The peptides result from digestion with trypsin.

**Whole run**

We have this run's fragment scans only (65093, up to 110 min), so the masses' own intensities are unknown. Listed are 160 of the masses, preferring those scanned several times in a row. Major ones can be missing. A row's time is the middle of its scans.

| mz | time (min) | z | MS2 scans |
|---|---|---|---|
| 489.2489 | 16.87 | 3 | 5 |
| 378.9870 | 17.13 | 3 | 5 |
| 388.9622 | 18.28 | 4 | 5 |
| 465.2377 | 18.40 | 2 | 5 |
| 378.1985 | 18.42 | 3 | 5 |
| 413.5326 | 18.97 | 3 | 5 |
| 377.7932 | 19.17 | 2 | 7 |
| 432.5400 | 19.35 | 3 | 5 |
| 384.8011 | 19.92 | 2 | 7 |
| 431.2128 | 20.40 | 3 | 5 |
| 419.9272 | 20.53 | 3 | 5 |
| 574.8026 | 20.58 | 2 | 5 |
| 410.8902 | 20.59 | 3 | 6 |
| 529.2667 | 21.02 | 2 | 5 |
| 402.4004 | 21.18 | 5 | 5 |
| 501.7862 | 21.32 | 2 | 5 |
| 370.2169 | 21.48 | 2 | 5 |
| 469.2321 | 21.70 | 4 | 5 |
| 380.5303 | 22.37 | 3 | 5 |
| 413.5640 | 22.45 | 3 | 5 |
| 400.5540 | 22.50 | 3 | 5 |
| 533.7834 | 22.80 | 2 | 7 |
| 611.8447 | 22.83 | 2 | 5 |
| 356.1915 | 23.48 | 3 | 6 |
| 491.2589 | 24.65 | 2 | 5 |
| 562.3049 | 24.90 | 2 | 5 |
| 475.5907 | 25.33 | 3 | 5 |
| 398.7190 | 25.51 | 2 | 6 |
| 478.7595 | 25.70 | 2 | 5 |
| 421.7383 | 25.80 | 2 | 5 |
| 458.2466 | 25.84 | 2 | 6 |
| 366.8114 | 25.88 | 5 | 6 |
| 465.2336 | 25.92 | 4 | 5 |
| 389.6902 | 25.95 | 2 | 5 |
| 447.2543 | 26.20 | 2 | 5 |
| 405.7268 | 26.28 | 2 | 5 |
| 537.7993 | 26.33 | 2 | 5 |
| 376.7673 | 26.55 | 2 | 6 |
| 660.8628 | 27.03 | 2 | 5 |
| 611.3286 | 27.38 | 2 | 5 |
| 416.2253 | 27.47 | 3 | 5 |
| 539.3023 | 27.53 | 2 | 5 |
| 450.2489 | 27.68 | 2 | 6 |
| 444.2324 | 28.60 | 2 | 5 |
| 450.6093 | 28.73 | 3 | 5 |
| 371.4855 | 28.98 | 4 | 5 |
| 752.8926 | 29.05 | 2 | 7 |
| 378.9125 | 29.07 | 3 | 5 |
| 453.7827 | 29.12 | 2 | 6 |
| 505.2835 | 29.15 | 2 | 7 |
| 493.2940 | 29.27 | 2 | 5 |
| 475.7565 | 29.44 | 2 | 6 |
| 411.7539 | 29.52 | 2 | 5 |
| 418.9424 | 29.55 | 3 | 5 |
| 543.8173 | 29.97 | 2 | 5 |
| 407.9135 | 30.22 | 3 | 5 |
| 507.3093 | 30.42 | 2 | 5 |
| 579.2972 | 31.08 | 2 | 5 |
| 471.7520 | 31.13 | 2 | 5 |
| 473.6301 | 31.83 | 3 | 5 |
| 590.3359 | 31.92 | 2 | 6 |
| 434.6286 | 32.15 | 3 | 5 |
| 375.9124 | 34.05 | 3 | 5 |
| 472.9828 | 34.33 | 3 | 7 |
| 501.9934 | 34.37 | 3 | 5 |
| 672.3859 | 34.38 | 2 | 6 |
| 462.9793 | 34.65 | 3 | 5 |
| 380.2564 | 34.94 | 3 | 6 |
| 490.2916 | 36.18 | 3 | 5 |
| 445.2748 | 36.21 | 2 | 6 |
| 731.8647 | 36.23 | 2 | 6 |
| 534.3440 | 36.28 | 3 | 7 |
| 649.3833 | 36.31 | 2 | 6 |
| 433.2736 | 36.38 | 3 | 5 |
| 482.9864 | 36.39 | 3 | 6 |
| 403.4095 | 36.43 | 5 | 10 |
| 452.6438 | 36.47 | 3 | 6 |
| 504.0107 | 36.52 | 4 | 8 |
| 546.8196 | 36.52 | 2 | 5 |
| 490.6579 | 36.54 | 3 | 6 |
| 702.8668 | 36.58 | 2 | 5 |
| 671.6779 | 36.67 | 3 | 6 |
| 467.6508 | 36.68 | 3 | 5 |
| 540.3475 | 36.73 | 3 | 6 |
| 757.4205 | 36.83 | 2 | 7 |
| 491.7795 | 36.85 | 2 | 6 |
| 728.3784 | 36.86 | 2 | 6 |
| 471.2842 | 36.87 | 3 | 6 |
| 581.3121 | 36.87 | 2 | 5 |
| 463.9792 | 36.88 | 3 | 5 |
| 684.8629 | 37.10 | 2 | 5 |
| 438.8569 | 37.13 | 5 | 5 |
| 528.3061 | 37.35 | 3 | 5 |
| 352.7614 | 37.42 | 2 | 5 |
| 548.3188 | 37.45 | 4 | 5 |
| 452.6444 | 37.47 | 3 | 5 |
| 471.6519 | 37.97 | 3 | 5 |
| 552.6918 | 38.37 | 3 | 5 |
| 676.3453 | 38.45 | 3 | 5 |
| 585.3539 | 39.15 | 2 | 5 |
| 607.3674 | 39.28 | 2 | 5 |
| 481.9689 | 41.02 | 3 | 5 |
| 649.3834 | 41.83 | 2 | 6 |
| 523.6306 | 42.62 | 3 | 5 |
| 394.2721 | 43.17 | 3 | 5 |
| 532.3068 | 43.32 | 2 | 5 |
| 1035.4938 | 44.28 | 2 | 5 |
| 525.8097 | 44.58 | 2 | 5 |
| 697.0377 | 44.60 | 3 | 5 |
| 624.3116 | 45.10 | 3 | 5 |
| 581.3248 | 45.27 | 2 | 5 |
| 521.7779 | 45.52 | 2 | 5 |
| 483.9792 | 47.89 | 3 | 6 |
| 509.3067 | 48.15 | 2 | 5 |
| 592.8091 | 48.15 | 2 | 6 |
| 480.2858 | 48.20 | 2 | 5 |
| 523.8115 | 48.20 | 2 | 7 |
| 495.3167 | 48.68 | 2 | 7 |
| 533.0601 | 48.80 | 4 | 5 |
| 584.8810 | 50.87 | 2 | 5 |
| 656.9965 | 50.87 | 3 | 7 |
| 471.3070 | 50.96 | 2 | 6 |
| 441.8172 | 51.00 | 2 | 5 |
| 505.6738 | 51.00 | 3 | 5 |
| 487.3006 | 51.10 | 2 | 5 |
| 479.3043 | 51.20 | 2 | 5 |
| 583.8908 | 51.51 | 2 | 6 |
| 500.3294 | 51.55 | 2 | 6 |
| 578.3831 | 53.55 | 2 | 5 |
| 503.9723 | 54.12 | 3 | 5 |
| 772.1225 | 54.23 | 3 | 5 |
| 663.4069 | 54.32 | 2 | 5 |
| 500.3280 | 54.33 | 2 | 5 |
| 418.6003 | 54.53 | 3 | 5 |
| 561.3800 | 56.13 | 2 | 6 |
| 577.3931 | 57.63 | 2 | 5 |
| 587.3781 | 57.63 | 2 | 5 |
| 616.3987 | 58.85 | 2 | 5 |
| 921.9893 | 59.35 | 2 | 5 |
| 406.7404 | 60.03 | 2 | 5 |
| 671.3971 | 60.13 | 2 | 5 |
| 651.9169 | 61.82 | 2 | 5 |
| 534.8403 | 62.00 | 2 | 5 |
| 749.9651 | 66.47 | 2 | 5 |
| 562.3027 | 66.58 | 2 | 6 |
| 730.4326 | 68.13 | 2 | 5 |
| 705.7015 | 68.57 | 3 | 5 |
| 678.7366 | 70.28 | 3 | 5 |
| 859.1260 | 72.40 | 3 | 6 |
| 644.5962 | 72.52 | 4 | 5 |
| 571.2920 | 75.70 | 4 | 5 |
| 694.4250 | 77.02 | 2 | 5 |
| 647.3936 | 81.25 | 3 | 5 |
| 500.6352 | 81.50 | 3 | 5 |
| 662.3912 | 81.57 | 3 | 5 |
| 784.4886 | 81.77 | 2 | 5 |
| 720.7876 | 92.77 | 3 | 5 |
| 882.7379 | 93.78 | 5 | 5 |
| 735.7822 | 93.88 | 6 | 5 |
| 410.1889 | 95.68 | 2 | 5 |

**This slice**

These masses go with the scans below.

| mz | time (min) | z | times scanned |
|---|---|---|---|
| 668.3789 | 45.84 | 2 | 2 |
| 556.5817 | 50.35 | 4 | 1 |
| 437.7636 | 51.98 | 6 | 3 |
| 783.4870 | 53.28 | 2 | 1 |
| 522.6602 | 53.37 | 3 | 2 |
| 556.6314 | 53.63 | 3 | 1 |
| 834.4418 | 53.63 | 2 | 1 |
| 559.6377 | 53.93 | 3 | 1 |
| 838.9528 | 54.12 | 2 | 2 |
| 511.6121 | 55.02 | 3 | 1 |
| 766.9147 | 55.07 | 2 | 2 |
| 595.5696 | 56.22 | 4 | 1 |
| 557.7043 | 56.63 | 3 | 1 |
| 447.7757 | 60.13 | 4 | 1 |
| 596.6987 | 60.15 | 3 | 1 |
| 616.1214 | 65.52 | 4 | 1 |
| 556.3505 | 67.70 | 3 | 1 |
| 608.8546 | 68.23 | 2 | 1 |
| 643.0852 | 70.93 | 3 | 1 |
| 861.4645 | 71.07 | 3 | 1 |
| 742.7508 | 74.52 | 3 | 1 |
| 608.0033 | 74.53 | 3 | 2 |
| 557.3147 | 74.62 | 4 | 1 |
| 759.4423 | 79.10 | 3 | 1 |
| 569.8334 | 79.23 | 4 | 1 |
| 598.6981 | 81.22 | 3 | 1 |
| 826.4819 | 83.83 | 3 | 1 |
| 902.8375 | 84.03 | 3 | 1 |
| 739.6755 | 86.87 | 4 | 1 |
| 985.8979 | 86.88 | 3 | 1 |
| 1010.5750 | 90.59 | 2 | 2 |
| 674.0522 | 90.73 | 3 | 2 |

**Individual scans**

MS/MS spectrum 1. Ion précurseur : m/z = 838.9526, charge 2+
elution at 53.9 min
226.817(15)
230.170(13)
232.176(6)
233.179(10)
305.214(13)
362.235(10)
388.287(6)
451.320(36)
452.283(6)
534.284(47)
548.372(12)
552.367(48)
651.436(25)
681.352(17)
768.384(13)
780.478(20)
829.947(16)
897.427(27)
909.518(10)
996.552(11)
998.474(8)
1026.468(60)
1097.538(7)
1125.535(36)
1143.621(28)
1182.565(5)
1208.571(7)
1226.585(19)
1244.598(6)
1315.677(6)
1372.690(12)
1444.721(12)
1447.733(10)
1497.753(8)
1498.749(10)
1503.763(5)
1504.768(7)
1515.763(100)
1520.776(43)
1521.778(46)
Ions assigned: 1026.468 b7 | 552.367 y2 | 534.284 b3 | 1125.535 b8 | 451.320 y1 | 1143.621 y7 | 897.427 b6 | 651.436 y3 | 780.478 y4 | 1226.585 b9 | 681.352 b4 | 829.947 p-H2O²⁺ | 305.214 whole tag | 768.384 b5 | 996.552 y6 | 909.518 y5 | 362.235 b1 | 998.474 a7 | 1097.538 a8 | 1208.571 b9-H2O | 1315.677 y9
Possible sequences: {"[TMTpro]-GGDFSEEVTK[TMTpro]": "near certain"}

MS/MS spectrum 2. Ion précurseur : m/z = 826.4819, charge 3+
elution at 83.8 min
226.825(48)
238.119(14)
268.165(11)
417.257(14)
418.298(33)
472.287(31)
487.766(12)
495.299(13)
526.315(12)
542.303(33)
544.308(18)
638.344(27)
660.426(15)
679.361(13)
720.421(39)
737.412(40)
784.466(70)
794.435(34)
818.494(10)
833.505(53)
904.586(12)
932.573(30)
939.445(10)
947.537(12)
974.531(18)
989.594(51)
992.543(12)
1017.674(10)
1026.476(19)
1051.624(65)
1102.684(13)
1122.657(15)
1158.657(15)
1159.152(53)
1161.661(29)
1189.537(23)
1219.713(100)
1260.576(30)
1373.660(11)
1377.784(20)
Ions assigned: 418.298 b1 | 472.287 y4 | 660.426 b3 | 904.586 y5 | 947.537 b6 | 818.494 b5 | 1017.674 y6
Possible sequences: {"[TMTpro]-LLESAEGQAAWLK[TMTpro]PLSR": "very likely"}

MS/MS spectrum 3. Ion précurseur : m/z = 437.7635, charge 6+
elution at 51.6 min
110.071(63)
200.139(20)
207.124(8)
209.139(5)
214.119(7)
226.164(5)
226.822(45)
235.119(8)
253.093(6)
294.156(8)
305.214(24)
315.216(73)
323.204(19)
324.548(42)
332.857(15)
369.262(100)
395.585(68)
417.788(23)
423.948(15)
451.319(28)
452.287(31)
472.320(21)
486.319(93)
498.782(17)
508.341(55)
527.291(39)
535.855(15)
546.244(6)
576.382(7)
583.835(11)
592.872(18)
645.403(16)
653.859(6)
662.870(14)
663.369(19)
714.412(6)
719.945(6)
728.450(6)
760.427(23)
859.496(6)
Ions assigned: 369.262 b1²⁺ | 486.319 b3²⁺ | 395.585 b5³⁺ | 110.071 imm(H) | 508.341 y2 | 324.548 b3³⁺ | 527.291 y7²⁺ | 452.287 b7³⁺ | 451.319 y1 | 305.214 whole tag | 760.427 y4 | 417.788 b2²⁺ | 323.204 y3²⁺ | 663.369 y10²⁺ iso1 | 592.872 b5²⁺ | 498.782 y6²⁺ | 645.403 y3 | 535.855 b4²⁺ | 332.857 y6³⁺ | 662.870 y10²⁺ | 583.835 y8²⁺ | 294.156 int(GHV) | 207.124 int(PH-CO) | 235.119 int(PH) | 214.119 int(VN) | 653.859 y10-H2O²⁺ | 859.496 y5 | 728.450 b8²⁺ | 253.093 int(DH) | 226.164 y1²⁺
Possible sequences: {"[TMTpro]-K[TMTpro]PHVNIGTIGHVDHGK[TMTpro]": "near certain"}

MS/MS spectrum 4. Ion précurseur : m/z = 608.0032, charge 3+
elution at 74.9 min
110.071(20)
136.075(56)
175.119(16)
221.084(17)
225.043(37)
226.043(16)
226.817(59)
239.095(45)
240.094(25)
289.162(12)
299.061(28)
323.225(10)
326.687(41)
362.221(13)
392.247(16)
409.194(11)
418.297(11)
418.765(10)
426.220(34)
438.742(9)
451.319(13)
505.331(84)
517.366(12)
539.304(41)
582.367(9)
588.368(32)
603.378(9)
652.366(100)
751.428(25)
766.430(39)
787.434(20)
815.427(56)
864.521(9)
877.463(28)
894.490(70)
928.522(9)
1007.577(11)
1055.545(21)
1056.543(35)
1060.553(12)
Ions assigned: 652.366 b3 | 505.331 b2 | 894.490 y7 | 136.075 imm(Y) | 815.427 b4 | 539.304 y4 | 766.430 y6 | 426.220 y3 | 588.368 b3-CH4SO | 877.463 y7-NH3 | 751.428 b4-CH4SO | 110.071 imm(H) | 787.434 a4 | 175.119 y1 | 392.247 b1 | 289.162 y2 | 1007.577 y8 | 409.194 y3-NH3 | 928.522 b5 | 864.521 b5-CH4SO
Possible sequences: {"[TMTpro]-SLM[Oxidation]YIQNIIHNR": "near certain"}

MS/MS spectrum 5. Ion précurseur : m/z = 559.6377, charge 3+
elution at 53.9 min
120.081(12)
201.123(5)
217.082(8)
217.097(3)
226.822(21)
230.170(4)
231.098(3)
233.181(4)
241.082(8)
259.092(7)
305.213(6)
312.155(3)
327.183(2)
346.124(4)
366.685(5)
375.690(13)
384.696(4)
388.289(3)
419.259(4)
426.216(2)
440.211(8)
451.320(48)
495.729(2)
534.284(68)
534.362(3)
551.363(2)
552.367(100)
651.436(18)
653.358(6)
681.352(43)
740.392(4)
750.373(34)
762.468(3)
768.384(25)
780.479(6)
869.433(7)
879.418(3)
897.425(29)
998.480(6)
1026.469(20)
The same neutral mass as scan 1, in a different charge state and at about the same time. The peaks in common include scan 1's b4, b5, b6, b7, y1, y2, y3 and y4.
Ions assigned: 552.367 y2 | 534.284 b3 | 451.320 y1 | 681.352 b4 | 750.373 b5-H2O | 897.425 b6 | 768.384 b5 | 1026.469 b7 | 651.436 y3 | 120.081 imm(F) | 241.082 int(EE-H2O) | 217.082 int(SE) | 869.433 a6 | 259.092 int(EE) | 653.358 a4 | 998.480 a7 | 305.213 whole tag | 780.479 y4 | 201.123 int(VT) | 419.259 b2 | 346.124 int(SEE) | 740.392 a5 | 534.362 y2-H2O | 762.468 y4-H2O | 231.098 int(EE-CO) | 879.418 b6-H2O
Possible sequences: {"[TMTpro]-GGDFSEEVTK[TMTpro]": "near certain"}

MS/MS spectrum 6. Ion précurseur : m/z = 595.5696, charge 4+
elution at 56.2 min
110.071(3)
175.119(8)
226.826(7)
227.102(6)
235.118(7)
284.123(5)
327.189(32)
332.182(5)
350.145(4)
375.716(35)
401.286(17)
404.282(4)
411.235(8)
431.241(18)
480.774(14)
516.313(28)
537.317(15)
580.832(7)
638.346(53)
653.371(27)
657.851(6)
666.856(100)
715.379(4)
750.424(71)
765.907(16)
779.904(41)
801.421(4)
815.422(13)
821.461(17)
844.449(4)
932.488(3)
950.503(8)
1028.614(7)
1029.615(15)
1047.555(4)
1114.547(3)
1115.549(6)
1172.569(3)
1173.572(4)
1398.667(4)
Ions assigned: 666.856 b10²⁺ | 750.424 y6 | 638.346 b9²⁺ | 779.904 b12²⁺ | 375.716 y6²⁺ | 327.189 y5²⁺ | 516.313 y4 | 653.371 y5 | 431.241 b5²⁺ | 821.461 y7 | 401.286 y3 | 537.317 b7²⁺ | 480.774 b6²⁺ | 815.422 b13²⁺ | 175.119 y1 | 950.503 y8 | 411.235 y7²⁺ | 235.118 int(PH) | 580.832 b8²⁺ | 657.851 b10-H2O²⁺ | 227.102 int(PE) | 284.123 int(GPE) | 715.379 b11²⁺ | 844.449 b5-NH3 | 350.145 int(PHD) | 404.282 b1 | 1047.555 y9 | 110.071 imm(H)
Possible sequences: {"[TMTpro]-VERGDVISDGPEAPHDILR": "near certain"}

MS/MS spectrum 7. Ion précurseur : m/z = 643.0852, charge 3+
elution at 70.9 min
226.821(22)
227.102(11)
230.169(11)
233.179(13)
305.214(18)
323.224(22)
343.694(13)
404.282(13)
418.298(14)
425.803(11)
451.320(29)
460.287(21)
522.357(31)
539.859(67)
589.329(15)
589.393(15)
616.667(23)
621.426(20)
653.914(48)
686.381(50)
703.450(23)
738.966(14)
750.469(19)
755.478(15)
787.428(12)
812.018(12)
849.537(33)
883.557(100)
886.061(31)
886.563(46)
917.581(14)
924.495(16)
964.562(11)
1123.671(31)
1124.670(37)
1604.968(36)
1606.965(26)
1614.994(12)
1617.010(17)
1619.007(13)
Ions assigned: 539.859 b4²⁺ | 653.914 b6²⁺ | 849.537 y5 | 522.357 y2 | 451.320 y1 | 703.450 b7²⁺ | 621.426 y3 | 750.469 y4 | 305.214 whole tag | 589.393 b5²⁺ | 755.478 y8²⁺ | 738.966 b8²⁺ | 418.298 b1 | 964.562 y6 | 425.803 b2²⁺
Possible sequences: {"[TMTpro]-LK[TMTpro]LDVEVAK[TMTpro]": "near certain"}

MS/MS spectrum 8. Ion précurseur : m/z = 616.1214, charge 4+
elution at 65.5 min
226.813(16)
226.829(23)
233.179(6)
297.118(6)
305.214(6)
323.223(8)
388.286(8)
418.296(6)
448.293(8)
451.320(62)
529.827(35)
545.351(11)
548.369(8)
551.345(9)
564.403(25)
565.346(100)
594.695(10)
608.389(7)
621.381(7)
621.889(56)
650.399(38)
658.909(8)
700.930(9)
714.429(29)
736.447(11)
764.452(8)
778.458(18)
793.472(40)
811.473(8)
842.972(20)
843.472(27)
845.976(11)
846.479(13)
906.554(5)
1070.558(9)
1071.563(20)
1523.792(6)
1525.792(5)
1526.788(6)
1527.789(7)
Ions assigned: 565.346 b5²⁺ | 451.320 y1 | 621.889 b6²⁺ | 793.472 y5 | 650.399 b7²⁺ | 529.827 b4²⁺ | 714.429 b8²⁺ | 564.403 y2 | 778.458 b9²⁺ | 736.447 y4 | 448.293 b3²⁺ | 305.214 whole tag | 906.554 y6
Possible sequences: {"[TMTpro]-K[TMTpro]ASYAIGQQIGGN[Deamidated]LK[TMTpro]": "very likely"}

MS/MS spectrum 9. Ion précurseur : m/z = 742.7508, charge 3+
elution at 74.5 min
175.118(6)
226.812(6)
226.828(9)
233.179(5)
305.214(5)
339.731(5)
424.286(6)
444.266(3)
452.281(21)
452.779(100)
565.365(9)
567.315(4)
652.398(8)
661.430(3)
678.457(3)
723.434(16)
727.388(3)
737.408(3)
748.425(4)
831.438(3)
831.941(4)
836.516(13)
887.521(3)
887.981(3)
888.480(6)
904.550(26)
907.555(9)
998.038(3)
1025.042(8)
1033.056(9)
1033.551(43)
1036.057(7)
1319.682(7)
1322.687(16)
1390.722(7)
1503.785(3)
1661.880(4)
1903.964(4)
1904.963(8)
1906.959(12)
Ions assigned: 452.779 y5²⁺ | 904.550 y5 | 452.281 b1 | 1322.687 b10 | 723.434 b4 | 836.516 b5 | 565.365 b2 | 907.555 b6 | 652.398 b3 | 1390.722 y10 | 1319.682 y9 | 888.480 y14²⁺ iso1 | 424.286 a1 | 175.118 y1 | 305.214 whole tag | 339.731 y3²⁺ | 567.315 y7²⁺ | 831.941 y13²⁺ iso1 | 1661.880 y13 | 887.981 y14²⁺ | 887.521 y5-NH3 | 444.266 y5-NH3²⁺ | 678.457 y3 | 831.438 y13²⁺ | 661.430 y3-NH3
Possible sequences: {"[TMTpro]-FLSALAGENDPEAK[TMTpro]R": "near certain"}

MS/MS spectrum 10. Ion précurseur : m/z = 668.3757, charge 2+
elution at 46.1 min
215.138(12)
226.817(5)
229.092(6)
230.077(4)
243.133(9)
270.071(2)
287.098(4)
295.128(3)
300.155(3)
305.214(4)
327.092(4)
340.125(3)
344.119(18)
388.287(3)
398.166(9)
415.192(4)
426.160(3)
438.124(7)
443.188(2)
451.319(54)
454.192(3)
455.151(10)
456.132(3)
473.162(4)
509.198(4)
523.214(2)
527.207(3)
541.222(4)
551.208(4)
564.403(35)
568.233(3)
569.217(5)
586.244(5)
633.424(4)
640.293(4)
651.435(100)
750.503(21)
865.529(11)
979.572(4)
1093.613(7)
Ions assigned: 651.435 y3 | 451.319 y1 | 564.403 y2 | 750.503 y4 | 344.119 int(GGND) | 215.138 a2 | 865.529 y5 | 243.133 b2 | 1093.613 y8 | 229.092 int(GGN) | 586.244 b6 | 569.217 b6-NH3 | 287.098 int(GND) | 979.572 y6 | 230.077 int(ND) | 633.424 y3-H2O | 305.214 whole tag | 568.233 b6-H2O | 300.155 b3 | 454.192 b5-NH3
Possible sequences: {"LEGGNDVSLK[TMTpro]": "near certain"}

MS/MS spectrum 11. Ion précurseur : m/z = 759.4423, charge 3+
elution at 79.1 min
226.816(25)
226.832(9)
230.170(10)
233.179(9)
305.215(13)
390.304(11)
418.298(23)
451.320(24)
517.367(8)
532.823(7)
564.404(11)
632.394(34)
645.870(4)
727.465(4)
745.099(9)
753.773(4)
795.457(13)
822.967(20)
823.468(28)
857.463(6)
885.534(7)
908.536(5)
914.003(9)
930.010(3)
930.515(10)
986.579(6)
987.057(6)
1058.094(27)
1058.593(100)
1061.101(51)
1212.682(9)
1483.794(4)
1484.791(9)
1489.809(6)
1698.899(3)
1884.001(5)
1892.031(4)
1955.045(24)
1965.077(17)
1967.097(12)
Ions assigned: 632.394 b3 | 823.468 y11²⁺ iso1 | 451.320 y1 | 418.298 b1 | 822.967 y11²⁺ | 305.215 whole tag | 795.457 b4 | 390.304 a1 | 564.404 y2 | 1212.682 y8 | 517.367 b2 | 885.534 y5 | 532.823 b6²⁺ | 986.579 y6 | 908.536 b5 | 645.870 b8²⁺ | 753.773 p-NH3³⁺ | 727.465 y3 | 930.010 y13²⁺
Possible sequences: {"[TMTpro]-IVDYLRPETGTYLK[TMTpro]": "near certain"}

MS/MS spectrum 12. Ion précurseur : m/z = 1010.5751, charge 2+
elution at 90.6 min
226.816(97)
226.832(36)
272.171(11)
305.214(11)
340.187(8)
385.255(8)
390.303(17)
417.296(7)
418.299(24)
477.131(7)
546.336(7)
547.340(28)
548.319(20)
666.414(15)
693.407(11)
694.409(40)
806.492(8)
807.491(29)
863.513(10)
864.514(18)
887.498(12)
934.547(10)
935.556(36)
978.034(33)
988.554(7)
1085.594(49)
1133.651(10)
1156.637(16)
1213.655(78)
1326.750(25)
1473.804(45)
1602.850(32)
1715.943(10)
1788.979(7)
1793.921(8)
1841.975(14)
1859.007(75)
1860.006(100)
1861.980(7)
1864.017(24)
Ions assigned: 1213.655 y11 | 1085.594 y9 | 1473.804 y13 | 694.409 b3 | 935.556 b6 | 1602.850 y14 | 807.491 b4 | 547.340 b2 | 1326.750 y12 | 418.299 b1 | 548.319 y4 | 864.514 b5 | 390.303 a1 | 1156.637 y10 | 666.414 a3 | 887.498 y7 | 305.214 whole tag | 272.171 y2 | 1133.651 b8 | 340.187 int(PLE) | 385.255 y3 | 988.554 y8
Possible sequences: {"[TMTpro]-LEFIGAPTPLEYLPR": "near certain"}

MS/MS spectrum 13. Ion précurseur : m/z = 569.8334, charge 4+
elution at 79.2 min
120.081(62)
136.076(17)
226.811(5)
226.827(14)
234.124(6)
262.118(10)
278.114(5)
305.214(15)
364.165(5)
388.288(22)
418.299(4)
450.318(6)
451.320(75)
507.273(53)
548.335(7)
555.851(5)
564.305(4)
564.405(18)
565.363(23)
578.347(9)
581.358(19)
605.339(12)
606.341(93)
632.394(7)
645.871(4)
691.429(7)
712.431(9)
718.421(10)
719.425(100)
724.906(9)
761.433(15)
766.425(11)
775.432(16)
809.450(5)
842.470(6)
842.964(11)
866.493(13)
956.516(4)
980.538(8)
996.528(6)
The same neutral mass as scan 11, at another charge and at about the same time. Shared peaks include that scan's b1, b3, b8²⁺, y1 and y2.
Ions assigned: 451.320 y1 | 581.358 b7²⁺ | 564.405 y2 | 136.076 imm(Y) | 775.432 b11²⁺ | 305.214 whole tag | 766.425 b11-H2O²⁺ | 724.906 b10²⁺ | 632.394 b3 | 418.299 b1 | 645.871 b8²⁺
Possible sequences: {"[TMTpro]-IVDYLRPETGTYLK[TMTpro]": "near certain"}

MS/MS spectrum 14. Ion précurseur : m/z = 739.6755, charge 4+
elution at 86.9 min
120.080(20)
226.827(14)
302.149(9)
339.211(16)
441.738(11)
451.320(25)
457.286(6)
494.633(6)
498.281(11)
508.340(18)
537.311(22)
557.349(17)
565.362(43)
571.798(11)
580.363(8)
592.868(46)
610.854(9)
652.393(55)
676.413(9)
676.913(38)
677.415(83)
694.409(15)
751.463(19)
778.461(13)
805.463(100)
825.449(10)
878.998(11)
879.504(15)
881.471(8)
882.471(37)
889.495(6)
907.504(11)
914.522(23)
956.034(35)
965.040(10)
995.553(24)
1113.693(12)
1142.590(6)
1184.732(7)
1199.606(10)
Ions assigned: 805.463 b12²⁺ | 652.393 y4 | 592.868 b8²⁺ | 565.362 y3 | 676.913 b10²⁺ | 956.034 b15-H2O²⁺ | 451.320 y1 | 914.522 y6 | 120.080 imm(F) | 751.463 y5 | 508.340 y2 | 557.349 b7²⁺ | 879.504 b13²⁺ iso1 | 1113.693 b7 | 878.998 b13²⁺ | 965.040 b15²⁺ | 1184.732 b8
Possible sequences: {"[TMTpro]-RLPTIIDAPAQEFATIYVSGGK[TMTpro]": "near certain"}

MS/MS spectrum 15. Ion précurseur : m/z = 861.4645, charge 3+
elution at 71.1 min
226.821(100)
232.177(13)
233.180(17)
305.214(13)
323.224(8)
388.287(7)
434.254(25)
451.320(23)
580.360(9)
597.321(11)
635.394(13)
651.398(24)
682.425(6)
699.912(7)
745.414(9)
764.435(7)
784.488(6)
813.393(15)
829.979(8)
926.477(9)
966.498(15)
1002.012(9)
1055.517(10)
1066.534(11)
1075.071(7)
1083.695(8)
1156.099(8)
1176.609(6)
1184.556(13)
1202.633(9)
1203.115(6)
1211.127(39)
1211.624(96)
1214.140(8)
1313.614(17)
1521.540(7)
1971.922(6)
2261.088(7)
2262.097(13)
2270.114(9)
Ions assigned: 434.254 b1 | 651.398 y3 | 451.320 y1 | 1313.614 b8 | 966.498 b10²⁺ | 813.393 b4 | 305.214 whole tag | 1184.556 b7 | 635.394 y5²⁺ | 597.321 b2 | 1066.534 b12²⁺ | 1055.517 b6 | 1002.012 b11²⁺ | 926.477 b5 | 580.360 y2 | 1083.695 y4 | 1075.071 y12²⁺ | 699.912 y6²⁺ | 764.435 y7²⁺
Possible sequences: {"[TMTpro]-Q[Deamidated]YSELEEEWK[TMTpro]AEK[TMTpro]": "near certain"}

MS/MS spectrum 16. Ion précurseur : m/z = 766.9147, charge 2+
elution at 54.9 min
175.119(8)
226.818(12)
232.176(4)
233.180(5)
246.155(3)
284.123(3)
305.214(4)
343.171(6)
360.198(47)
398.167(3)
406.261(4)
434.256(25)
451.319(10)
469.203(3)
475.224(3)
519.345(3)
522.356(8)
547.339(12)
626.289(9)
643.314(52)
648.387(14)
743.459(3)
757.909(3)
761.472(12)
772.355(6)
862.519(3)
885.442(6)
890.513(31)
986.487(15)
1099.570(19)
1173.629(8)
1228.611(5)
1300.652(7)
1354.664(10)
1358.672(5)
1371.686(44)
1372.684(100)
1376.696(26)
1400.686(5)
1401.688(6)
Ions assigned: 643.314 y6 | 360.198 y3 | 890.513 b5 | 434.256 b1 | 1099.570 y10 | 986.487 y9 | 648.387 b3 | 761.472 b4 | 547.339 b2 | 626.289 y6-NH3 | 1173.629 b8 | 175.119 y1 | 343.171 y3-NH3 | 772.355 y7 | 885.442 y8 | 406.261 a1 | 305.214 whole tag | 475.224 y4 | 862.519 a5 | 757.909 p-H2O²⁺ | 469.203 int(PADNA) | 743.459 b4-H2O | 246.155 y2 | 398.167 int(PADN) | 519.345 a2 | 284.123 int(PAD)
Possible sequences: {"[TMTpro]-EITLEPADNAR": "near certain"}

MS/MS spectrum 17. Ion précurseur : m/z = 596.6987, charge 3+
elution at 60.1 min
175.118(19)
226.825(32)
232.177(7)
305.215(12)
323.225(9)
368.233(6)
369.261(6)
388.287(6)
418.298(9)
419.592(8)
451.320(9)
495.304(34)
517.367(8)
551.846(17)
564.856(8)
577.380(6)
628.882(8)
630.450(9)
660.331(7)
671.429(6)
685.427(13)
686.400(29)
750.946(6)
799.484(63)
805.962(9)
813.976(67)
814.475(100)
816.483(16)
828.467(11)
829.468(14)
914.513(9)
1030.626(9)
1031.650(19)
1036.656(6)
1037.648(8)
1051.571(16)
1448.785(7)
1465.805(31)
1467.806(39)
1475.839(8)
Ions assigned: 799.484 y7 | 495.304 b3²⁺ | 686.400 y6 | 175.118 y1 | 551.846 b4²⁺ | 1051.571 y9 | 685.427 b7²⁺ | 305.215 whole tag | 914.513 y8 | 628.882 b6²⁺ | 750.946 b8²⁺ | 369.261 b1²⁺
Possible sequences: {"[TMTpro]-K[TMTpro]HDLPGLMLR": "near certain"}

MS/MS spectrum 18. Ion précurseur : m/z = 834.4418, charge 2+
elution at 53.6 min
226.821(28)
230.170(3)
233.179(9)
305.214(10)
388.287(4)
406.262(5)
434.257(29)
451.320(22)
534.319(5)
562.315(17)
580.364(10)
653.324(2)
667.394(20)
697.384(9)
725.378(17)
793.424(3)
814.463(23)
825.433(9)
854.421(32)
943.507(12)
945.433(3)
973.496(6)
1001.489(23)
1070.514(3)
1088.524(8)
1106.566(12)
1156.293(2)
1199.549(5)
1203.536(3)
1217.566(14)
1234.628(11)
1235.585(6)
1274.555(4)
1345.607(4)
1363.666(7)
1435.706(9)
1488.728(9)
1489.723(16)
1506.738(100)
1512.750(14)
Ions assigned: 854.421 b4 | 434.257 b1 | 1001.489 b5 | 814.463 y4 | 451.320 y1 | 667.394 y3 | 725.378 b3 | 562.315 b2 | 1217.566 b7 | 943.507 y5 | 1106.566 y6 | 1234.628 y7 | 305.214 whole tag | 580.364 y2 | 697.384 a3 | 825.433 p-H2O²⁺ | 1088.524 b6 | 973.496 a5 | 534.319 a2 | 1199.549 b7-H2O | 406.262 a1 | 1070.514 b6-H2O
Possible sequences: {"[TMTpro]-EQYEFSEK[TMTpro]": "near certain"}

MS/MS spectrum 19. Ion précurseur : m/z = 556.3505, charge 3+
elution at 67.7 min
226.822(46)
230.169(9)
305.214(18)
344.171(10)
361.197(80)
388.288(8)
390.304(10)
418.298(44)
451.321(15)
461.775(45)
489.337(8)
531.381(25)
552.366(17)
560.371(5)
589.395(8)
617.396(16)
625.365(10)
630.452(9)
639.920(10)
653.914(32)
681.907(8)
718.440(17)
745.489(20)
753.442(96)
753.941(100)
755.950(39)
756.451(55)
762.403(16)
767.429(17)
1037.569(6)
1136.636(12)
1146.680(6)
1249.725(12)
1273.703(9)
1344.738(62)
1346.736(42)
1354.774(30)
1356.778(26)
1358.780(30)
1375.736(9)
Ions assigned: 418.298 b1 | 305.214 whole tag | 552.366 y2 | 718.440 b4 | 617.396 b3 | 451.321 y1 | 1249.725 y9 | 390.304 a1 | 625.365 y9²⁺ | 589.395 a3 | 489.337 b2
Possible sequences: {"[TMTpro]-IAQTLQGVTK[TMTpro]": "toss-up", "[TMTpro]-LAQTLQGVTK[TMTpro]": "long shot"}
Mass alone cannot separate the I and L versions.

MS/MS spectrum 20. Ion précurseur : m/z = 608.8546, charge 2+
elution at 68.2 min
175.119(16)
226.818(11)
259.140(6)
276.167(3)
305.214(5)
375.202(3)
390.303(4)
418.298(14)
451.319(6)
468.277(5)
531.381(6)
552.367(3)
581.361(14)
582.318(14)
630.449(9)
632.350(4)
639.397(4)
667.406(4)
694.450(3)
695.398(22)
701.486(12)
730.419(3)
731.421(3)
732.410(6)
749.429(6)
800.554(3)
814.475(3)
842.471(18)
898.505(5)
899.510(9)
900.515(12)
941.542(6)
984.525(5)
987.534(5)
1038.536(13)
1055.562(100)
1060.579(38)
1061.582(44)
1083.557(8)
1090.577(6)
Ions assigned: 695.398 b3 | 842.471 b4 | 175.119 y1 | 582.318 b2 | 732.410 y6-NH3 | 749.429 y6 | 941.542 b5 | 259.140 y2-NH3 | 305.214 whole tag | 468.277 b1 | 667.406 a3 | 731.421 y6-H2O | 276.167 y2 | 375.202 int(NLF) | 814.475 a4
Possible sequences: {"[TMTpro]-YNLFVTR": "near certain"}
Probable co-eluting peptide: [TMTpro]-LIVAVNSDASTK[TMTpro], 3+, precursor 609.37. Ions: 451.319 y1 | 531.381 b2 | 552.367 y2 | 630.449 b3 | 639.397 y3 | 701.486 b4 | 800.554 b5

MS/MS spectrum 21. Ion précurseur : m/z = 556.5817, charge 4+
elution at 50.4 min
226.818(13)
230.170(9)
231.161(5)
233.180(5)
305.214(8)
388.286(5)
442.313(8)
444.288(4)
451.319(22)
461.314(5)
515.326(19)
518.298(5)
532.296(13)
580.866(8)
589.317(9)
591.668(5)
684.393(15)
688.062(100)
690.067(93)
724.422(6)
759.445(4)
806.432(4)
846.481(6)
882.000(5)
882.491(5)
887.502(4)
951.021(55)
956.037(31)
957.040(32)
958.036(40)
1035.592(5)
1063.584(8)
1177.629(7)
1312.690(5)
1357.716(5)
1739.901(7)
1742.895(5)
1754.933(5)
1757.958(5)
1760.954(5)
Ions assigned: 451.319 y1 | 515.326 b2-NH3 | 532.296 b7²⁺ | 589.317 b8²⁺ | 442.313 y2²⁺ | 580.866 y4²⁺ | 305.214 whole tag | 1063.584 b7 | 1177.629 b8 | 724.422 y7²⁺ | 846.481 y9²⁺ | 231.161 b1²⁺ | 1035.592 a7 | 461.314 b1 | 591.668 b10³⁺ | 882.000 y10²⁺ | 759.445 b4-NH3
Possible sequences: {"[TMTpro]-RAPFSAENYK[TMTpro]K[TMTpro]": "near certain"}

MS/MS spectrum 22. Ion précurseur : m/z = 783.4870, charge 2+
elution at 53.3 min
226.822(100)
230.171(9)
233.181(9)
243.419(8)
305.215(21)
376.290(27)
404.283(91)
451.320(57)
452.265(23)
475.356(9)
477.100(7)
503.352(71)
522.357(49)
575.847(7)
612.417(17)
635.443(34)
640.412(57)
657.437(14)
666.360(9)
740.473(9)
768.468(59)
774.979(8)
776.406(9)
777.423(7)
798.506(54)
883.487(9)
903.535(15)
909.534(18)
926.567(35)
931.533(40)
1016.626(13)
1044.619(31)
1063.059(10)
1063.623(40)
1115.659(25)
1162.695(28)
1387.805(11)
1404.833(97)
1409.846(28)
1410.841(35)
Ions assigned: 404.283 b1 | 503.352 b2 | 768.468 b4 | 451.320 y1 | 640.412 b3 | 798.506 y4 | 522.357 y2 | 1063.623 y6 | 931.533 b5 | 926.567 y5 | 635.443 y3 | 1044.619 b6 | 1162.695 y7 | 376.290 a1 | 1115.659 b7 | 305.215 whole tag | 909.534 y5-NH3 | 612.417 a3 | 903.535 a5 | 1016.626 a6 | 740.473 a4 | 475.356 a2 | 774.979 p-NH3²⁺
Possible sequences: {"[TMTpro]-VVHQYLAK[TMTpro]": "near certain"}

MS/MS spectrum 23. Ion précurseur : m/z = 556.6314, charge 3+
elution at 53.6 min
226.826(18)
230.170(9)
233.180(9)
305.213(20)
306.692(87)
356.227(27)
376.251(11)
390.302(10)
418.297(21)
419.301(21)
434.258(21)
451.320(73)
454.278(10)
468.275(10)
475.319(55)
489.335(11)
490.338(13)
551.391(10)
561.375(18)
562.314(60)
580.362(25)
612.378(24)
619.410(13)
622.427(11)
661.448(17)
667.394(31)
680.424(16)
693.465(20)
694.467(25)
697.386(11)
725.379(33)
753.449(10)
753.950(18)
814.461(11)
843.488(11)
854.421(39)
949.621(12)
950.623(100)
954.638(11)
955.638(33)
The same neutral mass as scan 18, at another charge and at about the same time. The peaks in common include scan 18's b1, b2, b3, b4, y1, y2, y3 and y4.
Ions assigned: 451.320 y1 | 562.314 b2 | 854.421 b4 | 725.379 b3 | 667.394 y3 | 580.362 y2 | 434.258 b1 | 305.213 whole tag | 697.386 a3 | 814.461 y4
Possible sequences: {"[TMTpro]-EQYEFSEK[TMTpro]": "near certain"}

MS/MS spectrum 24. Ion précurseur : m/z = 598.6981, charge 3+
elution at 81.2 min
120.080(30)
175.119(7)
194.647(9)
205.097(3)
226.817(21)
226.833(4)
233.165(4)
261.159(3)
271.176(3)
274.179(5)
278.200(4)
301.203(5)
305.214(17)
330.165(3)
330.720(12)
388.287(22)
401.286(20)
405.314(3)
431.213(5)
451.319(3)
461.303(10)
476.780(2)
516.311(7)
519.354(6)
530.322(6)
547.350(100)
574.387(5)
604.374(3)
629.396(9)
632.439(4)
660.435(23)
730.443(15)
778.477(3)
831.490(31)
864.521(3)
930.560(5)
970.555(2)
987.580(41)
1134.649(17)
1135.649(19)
Ions assigned: 547.350 b2 | 987.580 y9 | 831.490 y7 | 120.080 imm(F) | 660.435 b3 | 401.286 y3 | 1135.649 y10 iso1 | 305.214 whole tag | 1134.649 y10 | 730.443 y6 | 330.720 b3²⁺ | 629.396 y5 | 175.119 y1 | 516.311 y4 | 519.354 a2 | 530.322 b2-NH3 | 431.213 int(TTLD) | 930.560 y8 | 274.179 b2²⁺ | 632.439 a3 | 233.165 int(LF-CO) | 330.165 int(TLD) | 261.159 int(LF) | 864.521 b5 | 205.097 int(FG) | 271.176 y2-NH3 | 970.555 y9-NH3
Possible sequences: {"NK[TMTpro]LFGVTTLDIIR": "near certain"}

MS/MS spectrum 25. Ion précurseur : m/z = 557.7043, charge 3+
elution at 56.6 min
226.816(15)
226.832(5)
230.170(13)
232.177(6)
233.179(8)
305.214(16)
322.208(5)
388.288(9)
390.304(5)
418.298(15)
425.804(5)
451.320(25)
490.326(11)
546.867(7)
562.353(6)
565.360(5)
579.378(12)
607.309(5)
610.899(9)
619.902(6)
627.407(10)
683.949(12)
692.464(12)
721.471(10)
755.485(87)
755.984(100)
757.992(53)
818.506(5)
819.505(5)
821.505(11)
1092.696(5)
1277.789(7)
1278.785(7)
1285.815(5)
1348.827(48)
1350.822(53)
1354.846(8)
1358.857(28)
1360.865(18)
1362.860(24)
Ions assigned: 451.320 y1 | 305.214 whole tag | 418.298 b1 | 692.464 y4 | 579.378 y3 | 490.326 b3²⁺ | 821.505 y5 | 627.407 y6²⁺ | 610.899 b6²⁺ | 546.867 b4²⁺ | 562.353 y3-NH3 | 390.304 a1 | 425.804 b2²⁺
Possible sequences: {"[TMTpro]-IK[TMTpro]ELAGK[TMTpro]": "toss-up", "[TMTpro]-IK[TMTpro]EALGK[TMTpro]": "long shot"}
The order of two neighbouring residues is in doubt.

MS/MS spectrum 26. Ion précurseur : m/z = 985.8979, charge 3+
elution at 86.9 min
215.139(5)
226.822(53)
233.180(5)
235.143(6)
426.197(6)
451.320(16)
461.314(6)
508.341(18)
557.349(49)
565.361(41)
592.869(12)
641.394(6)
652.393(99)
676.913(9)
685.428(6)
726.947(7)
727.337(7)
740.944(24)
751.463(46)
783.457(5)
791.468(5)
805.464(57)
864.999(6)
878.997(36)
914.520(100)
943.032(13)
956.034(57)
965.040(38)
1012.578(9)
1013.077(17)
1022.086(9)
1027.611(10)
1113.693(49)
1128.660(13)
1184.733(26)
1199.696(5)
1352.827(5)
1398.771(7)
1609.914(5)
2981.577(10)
The same neutral mass as scan 14, at another charge and at about the same time. The peaks in common include that scan's b13²⁺, b15²⁺, y1, y2, y3, y4, y5 and y6.
Ions assigned: 914.520 y6 | 652.393 y4 | 956.034 b15-H2O²⁺ | 805.464 b12²⁺ | 1113.693 b7 | 557.349 b7²⁺ | 751.463 y5 | 565.361 y3 | 965.040 b15²⁺ | 878.997 b13²⁺ | 1184.733 b8 | 740.944 b11²⁺ | 508.341 y2 | 1013.077 b16-NH3²⁺ | 451.320 y1 | 1128.660 y8 | 592.869 b8²⁺ | 1027.611 y7 | 1012.578 b16-H2O²⁺ | 676.913 b10²⁺ | 461.314 b1 | 641.394 b9²⁺ | 426.197 int(PAQE) | 1199.696 y9 | 1609.914 b12 | 215.139 int(TI) | 1352.827 b10
Possible sequences: {"[TMTpro]-RLPTIIDAPAQEFATIYVSGGK[TMTpro]": "near certain"}

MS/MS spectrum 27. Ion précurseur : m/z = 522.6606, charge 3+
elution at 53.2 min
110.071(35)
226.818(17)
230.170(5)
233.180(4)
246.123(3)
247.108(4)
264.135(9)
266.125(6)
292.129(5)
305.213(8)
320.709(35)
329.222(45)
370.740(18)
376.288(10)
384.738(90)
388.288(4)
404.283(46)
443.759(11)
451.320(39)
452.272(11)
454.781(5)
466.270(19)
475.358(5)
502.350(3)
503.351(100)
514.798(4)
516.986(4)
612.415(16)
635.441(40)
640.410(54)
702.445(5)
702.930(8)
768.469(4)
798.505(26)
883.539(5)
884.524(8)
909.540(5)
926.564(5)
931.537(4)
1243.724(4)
Same neutral mass as scan 22, at another charge and at about the same time. Recurring here: that scan's b2, b3, b4, b5, y1, y3, y4 and y5.
Ions assigned: 503.351 b2 | 384.738 b4²⁺ | 640.410 b3 | 404.283 b1 | 635.441 y3 | 451.320 y1 | 320.709 b3²⁺ | 110.071 imm(H) | 798.505 y4 | 466.270 b5²⁺ | 612.415 a3 | 376.288 a1 | 264.135 int(QY-CO) | 305.213 whole tag | 266.125 int(HQ) | 292.129 int(QY) | 926.564 y5 | 475.358 a2 | 909.540 y5-NH3 | 516.986 p-NH3³⁺ | 768.469 b4 | 931.537 b5
Possible sequences: {"[TMTpro]-VVHQYLAK[TMTpro]": "near certain"}

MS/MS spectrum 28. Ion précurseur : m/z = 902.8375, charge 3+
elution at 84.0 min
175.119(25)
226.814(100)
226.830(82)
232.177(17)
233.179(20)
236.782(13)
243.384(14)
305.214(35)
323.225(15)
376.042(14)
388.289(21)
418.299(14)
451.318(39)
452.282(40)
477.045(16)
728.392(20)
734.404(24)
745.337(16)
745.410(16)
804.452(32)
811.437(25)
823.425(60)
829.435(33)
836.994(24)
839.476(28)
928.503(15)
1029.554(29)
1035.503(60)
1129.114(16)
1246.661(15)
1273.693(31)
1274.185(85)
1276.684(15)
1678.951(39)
Ions assigned: 823.425 y7 | 1035.503 y9 | 452.282 b1 | 305.214 whole tag | 829.435 b4 | 1029.554 b6 | 839.476 y12²⁺ | 175.119 y1 | 811.437 b4-H2O | 734.404 y10²⁺ | 728.392 b3 | 928.503 b5
Possible sequences: {"[TMTpro]-FFETVTPIK[TMTpro]PDATFVTQ[Deamidated]R": "very likely"}

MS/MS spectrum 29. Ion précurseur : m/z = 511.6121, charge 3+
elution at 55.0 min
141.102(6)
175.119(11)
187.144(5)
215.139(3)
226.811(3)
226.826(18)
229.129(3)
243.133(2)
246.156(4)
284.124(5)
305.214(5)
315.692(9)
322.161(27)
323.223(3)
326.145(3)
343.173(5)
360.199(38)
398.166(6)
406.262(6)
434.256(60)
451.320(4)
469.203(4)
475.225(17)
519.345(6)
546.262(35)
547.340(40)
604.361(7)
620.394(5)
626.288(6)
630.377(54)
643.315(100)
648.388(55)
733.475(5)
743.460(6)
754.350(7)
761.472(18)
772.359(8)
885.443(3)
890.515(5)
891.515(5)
The same neutral mass as scan 16, in a different charge state and at about the same time. The peaks in common include that scan's b5, y1, y2, y3, y4, y6, y7 and y8.
Ions assigned: 643.315 y6 | 434.256 b1 | 648.388 b3 | 630.377 b3-H2O | 547.340 b2 | 360.199 y3 | 546.262 y5 | 322.161 y6²⁺ | 761.472 b4 | 475.225 y4 | 175.119 y1 | 772.359 y7 | 754.350 y7-H2O | 743.460 b4-H2O | 406.262 a1 | 398.166 int(PADN) | 626.288 y6-NH3 | 519.345 a2 | 620.394 a3 | 305.214 whole tag | 733.475 a4 | 891.515 b5 iso1 | 343.173 y3-NH3 | 890.515 b5 | 187.144 int(IT-CO) | 284.124 int(PAD) | 246.156 y2 | 469.203 int(PADNA) | 885.443 y8 | 215.139 int(IT) | 229.129 y2-NH3 | 243.133 int(LE)
Possible sequences: {"[TMTpro]-EITLEPADNAR": "near certain"}

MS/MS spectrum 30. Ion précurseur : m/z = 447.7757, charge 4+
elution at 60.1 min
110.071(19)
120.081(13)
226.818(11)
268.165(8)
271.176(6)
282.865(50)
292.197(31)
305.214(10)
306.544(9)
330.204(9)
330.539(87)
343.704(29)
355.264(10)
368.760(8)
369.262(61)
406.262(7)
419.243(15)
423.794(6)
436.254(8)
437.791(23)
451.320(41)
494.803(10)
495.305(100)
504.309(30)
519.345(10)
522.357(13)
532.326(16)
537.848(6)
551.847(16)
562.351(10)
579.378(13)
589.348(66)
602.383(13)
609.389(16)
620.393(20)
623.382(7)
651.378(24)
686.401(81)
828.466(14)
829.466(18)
The same neutral mass as scan 17, at another charge and at about the same time. The peaks in common include that scan's b1²⁺, b3²⁺, b4²⁺ and y6.
Ions assigned: 495.305 b3²⁺ | 330.539 b3³⁺ | 686.401 y6 | 589.348 y5 | 369.262 b1²⁺ | 292.197 b2³⁺ | 343.704 y6²⁺ | 437.791 b2²⁺ | 110.071 imm(H) | 551.847 b4²⁺ | 532.326 y4 | 419.243 y3 | 305.214 whole tag | 268.165 int(LPG) | 271.176 y2-NH3
Possible sequences: {"[TMTpro]-K[TMTpro]HDLPGLMLR": "near certain"}

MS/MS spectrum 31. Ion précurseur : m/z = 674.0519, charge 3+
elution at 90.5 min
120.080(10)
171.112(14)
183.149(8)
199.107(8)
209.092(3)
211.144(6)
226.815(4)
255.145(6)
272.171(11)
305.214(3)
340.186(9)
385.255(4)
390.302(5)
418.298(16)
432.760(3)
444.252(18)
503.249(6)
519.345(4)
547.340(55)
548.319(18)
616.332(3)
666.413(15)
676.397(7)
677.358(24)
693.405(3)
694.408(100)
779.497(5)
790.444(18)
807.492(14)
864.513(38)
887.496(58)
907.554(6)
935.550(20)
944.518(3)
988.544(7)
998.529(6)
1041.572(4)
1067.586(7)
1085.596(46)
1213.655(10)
Same neutral mass as scan 12, at another charge and at about the same time. Recurring here: scan 12's b6, y2, y3, y4, y7, y8, y9 and y11.
Ions assigned: 694.408 b3 | 887.496 y7 | 547.340 b2 | 1085.596 y9 | 864.513 b5 | 677.358 y5 | 935.550 b6 | 790.444 y6 | 444.252 y7²⁺ | 548.319 y4 | 418.298 b1 | 666.413 a3 | 807.492 b4 | 171.112 int(IG) | 272.171 y2 | 1213.655 y11 | 120.080 imm(F) | 340.186 int(PLE) | 199.107 int(PT) | 183.149 int(PL-CO) | 988.544 y8 | 1067.586 y9-H2O | 676.397 b3-H2O | 255.145 y2-NH3 | 907.554 a6 | 503.249 int(PLEY) | 211.144 int(PL) | 390.302 a1 | 779.497 a4 | 385.255 y3 | 519.345 a2 | 616.332 int(PLEYL) | 305.214 whole tag
Possible sequences: {"[TMTpro]-LEFIGAPTPLEYLPR": "near certain"}

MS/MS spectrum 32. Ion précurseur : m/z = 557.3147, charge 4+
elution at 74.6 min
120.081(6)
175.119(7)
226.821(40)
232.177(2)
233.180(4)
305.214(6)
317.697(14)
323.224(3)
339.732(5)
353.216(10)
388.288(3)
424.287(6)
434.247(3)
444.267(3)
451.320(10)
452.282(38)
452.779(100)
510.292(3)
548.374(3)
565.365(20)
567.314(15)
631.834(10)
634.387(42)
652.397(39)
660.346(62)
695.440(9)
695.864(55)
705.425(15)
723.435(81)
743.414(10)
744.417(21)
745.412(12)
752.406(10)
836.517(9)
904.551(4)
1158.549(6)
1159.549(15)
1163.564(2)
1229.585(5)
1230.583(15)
Same neutral mass as scan 9, in a different charge state and at about the same time. The peaks in common include that scan's b3, b4, b5, y1, y3²⁺, y5, y5²⁺ and y7²⁺.
Ions assigned: 452.779 y5²⁺ | 723.435 b4 | 660.346 y9²⁺ | 695.864 y10²⁺ | 634.387 b3-H2O | 226.821 y3³⁺ | 652.397 b3 | 452.282 b1 | 565.365 b2 | 567.314 y7²⁺ | 705.425 b4-H2O | 631.834 y8²⁺ | 752.406 y11²⁺ | 836.517 b5 | 695.440 a4 | 175.119 y1 | 120.081 imm(F) | 305.214 whole tag | 424.287 a1 | 339.732 y3²⁺ | 904.551 y5 | 510.292 y6²⁺ | 444.267 y5-NH3²⁺
Possible sequences: {"[TMTpro]-FLSALAGENDPEAK[TMTpro]R": "near certain"}

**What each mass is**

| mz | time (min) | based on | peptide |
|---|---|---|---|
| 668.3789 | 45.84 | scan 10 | LEGGNDVSLK[TMTpro] |
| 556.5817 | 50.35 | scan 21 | [TMTpro]-RAPFSAENYK[TMTpro]K[TMTpro] |
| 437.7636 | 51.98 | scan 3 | [TMTpro]-K[TMTpro]PHVNIGTIGHVDHGK[TMTpro] |
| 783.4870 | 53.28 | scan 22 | [TMTpro]-VVHQYLAK[TMTpro] |
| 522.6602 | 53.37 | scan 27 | [TMTpro]-VVHQYLAK[TMTpro] |
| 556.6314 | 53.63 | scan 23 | [TMTpro]-EQYEFSEK[TMTpro] |
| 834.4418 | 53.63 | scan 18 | [TMTpro]-EQYEFSEK[TMTpro] |
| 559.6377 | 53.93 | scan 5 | [TMTpro]-GGDFSEEVTK[TMTpro] |
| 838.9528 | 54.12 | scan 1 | [TMTpro]-GGDFSEEVTK[TMTpro] |
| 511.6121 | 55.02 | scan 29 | [TMTpro]-EITLEPADNAR |
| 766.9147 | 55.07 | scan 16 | [TMTpro]-EITLEPADNAR |
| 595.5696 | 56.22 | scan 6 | [TMTpro]-VERGDVISDGPEAPHDILR |
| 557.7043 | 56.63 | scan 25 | [TMTpro]-IK[TMTpro]ELAGK[TMTpro] (uncertain) |
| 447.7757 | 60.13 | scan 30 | [TMTpro]-K[TMTpro]HDLPGLMLR |
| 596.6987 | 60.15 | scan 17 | [TMTpro]-K[TMTpro]HDLPGLMLR |
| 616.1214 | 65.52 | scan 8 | [TMTpro]-K[TMTpro]ASYAIGQQIGGN[Deamidated]LK[TMTpro] |
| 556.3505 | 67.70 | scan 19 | [TMTpro]-IAQTLQGVTK[TMTpro] (I or L uncertain) |
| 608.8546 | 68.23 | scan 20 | [TMTpro]-YNLFVTR |
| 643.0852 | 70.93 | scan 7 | [TMTpro]-LK[TMTpro]LDVEVAK[TMTpro] |
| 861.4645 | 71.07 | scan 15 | [TMTpro]-Q[Deamidated]YSELEEEWK[TMTpro]AEK[TMTpro] |
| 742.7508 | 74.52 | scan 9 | [TMTpro]-FLSALAGENDPEAK[TMTpro]R |
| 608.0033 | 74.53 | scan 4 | [TMTpro]-SLM[Oxidation]YIQNIIHNR |
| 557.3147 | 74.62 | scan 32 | [TMTpro]-FLSALAGENDPEAK[TMTpro]R |
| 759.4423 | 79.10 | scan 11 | [TMTpro]-IVDYLRPETGTYLK[TMTpro] |
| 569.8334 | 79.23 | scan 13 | [TMTpro]-IVDYLRPETGTYLK[TMTpro] |
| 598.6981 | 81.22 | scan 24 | NK[TMTpro]LFGVTTLDIIR |
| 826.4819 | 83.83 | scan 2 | [TMTpro]-LLESAEGQAAWLK[TMTpro]PLSR |
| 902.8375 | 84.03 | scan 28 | [TMTpro]-FFETVTPIK[TMTpro]PDATFVTQ[Deamidated]R |
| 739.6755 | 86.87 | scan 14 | [TMTpro]-RLPTIIDAPAQEFATIYVSGGK[TMTpro] |
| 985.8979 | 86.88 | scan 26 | [TMTpro]-RLPTIIDAPAQEFATIYVSGGK[TMTpro] |
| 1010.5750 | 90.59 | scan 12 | [TMTpro]-LEFIGAPTPLEYLPR |
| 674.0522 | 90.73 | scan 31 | [TMTpro]-LEFIGAPTPLEYLPR |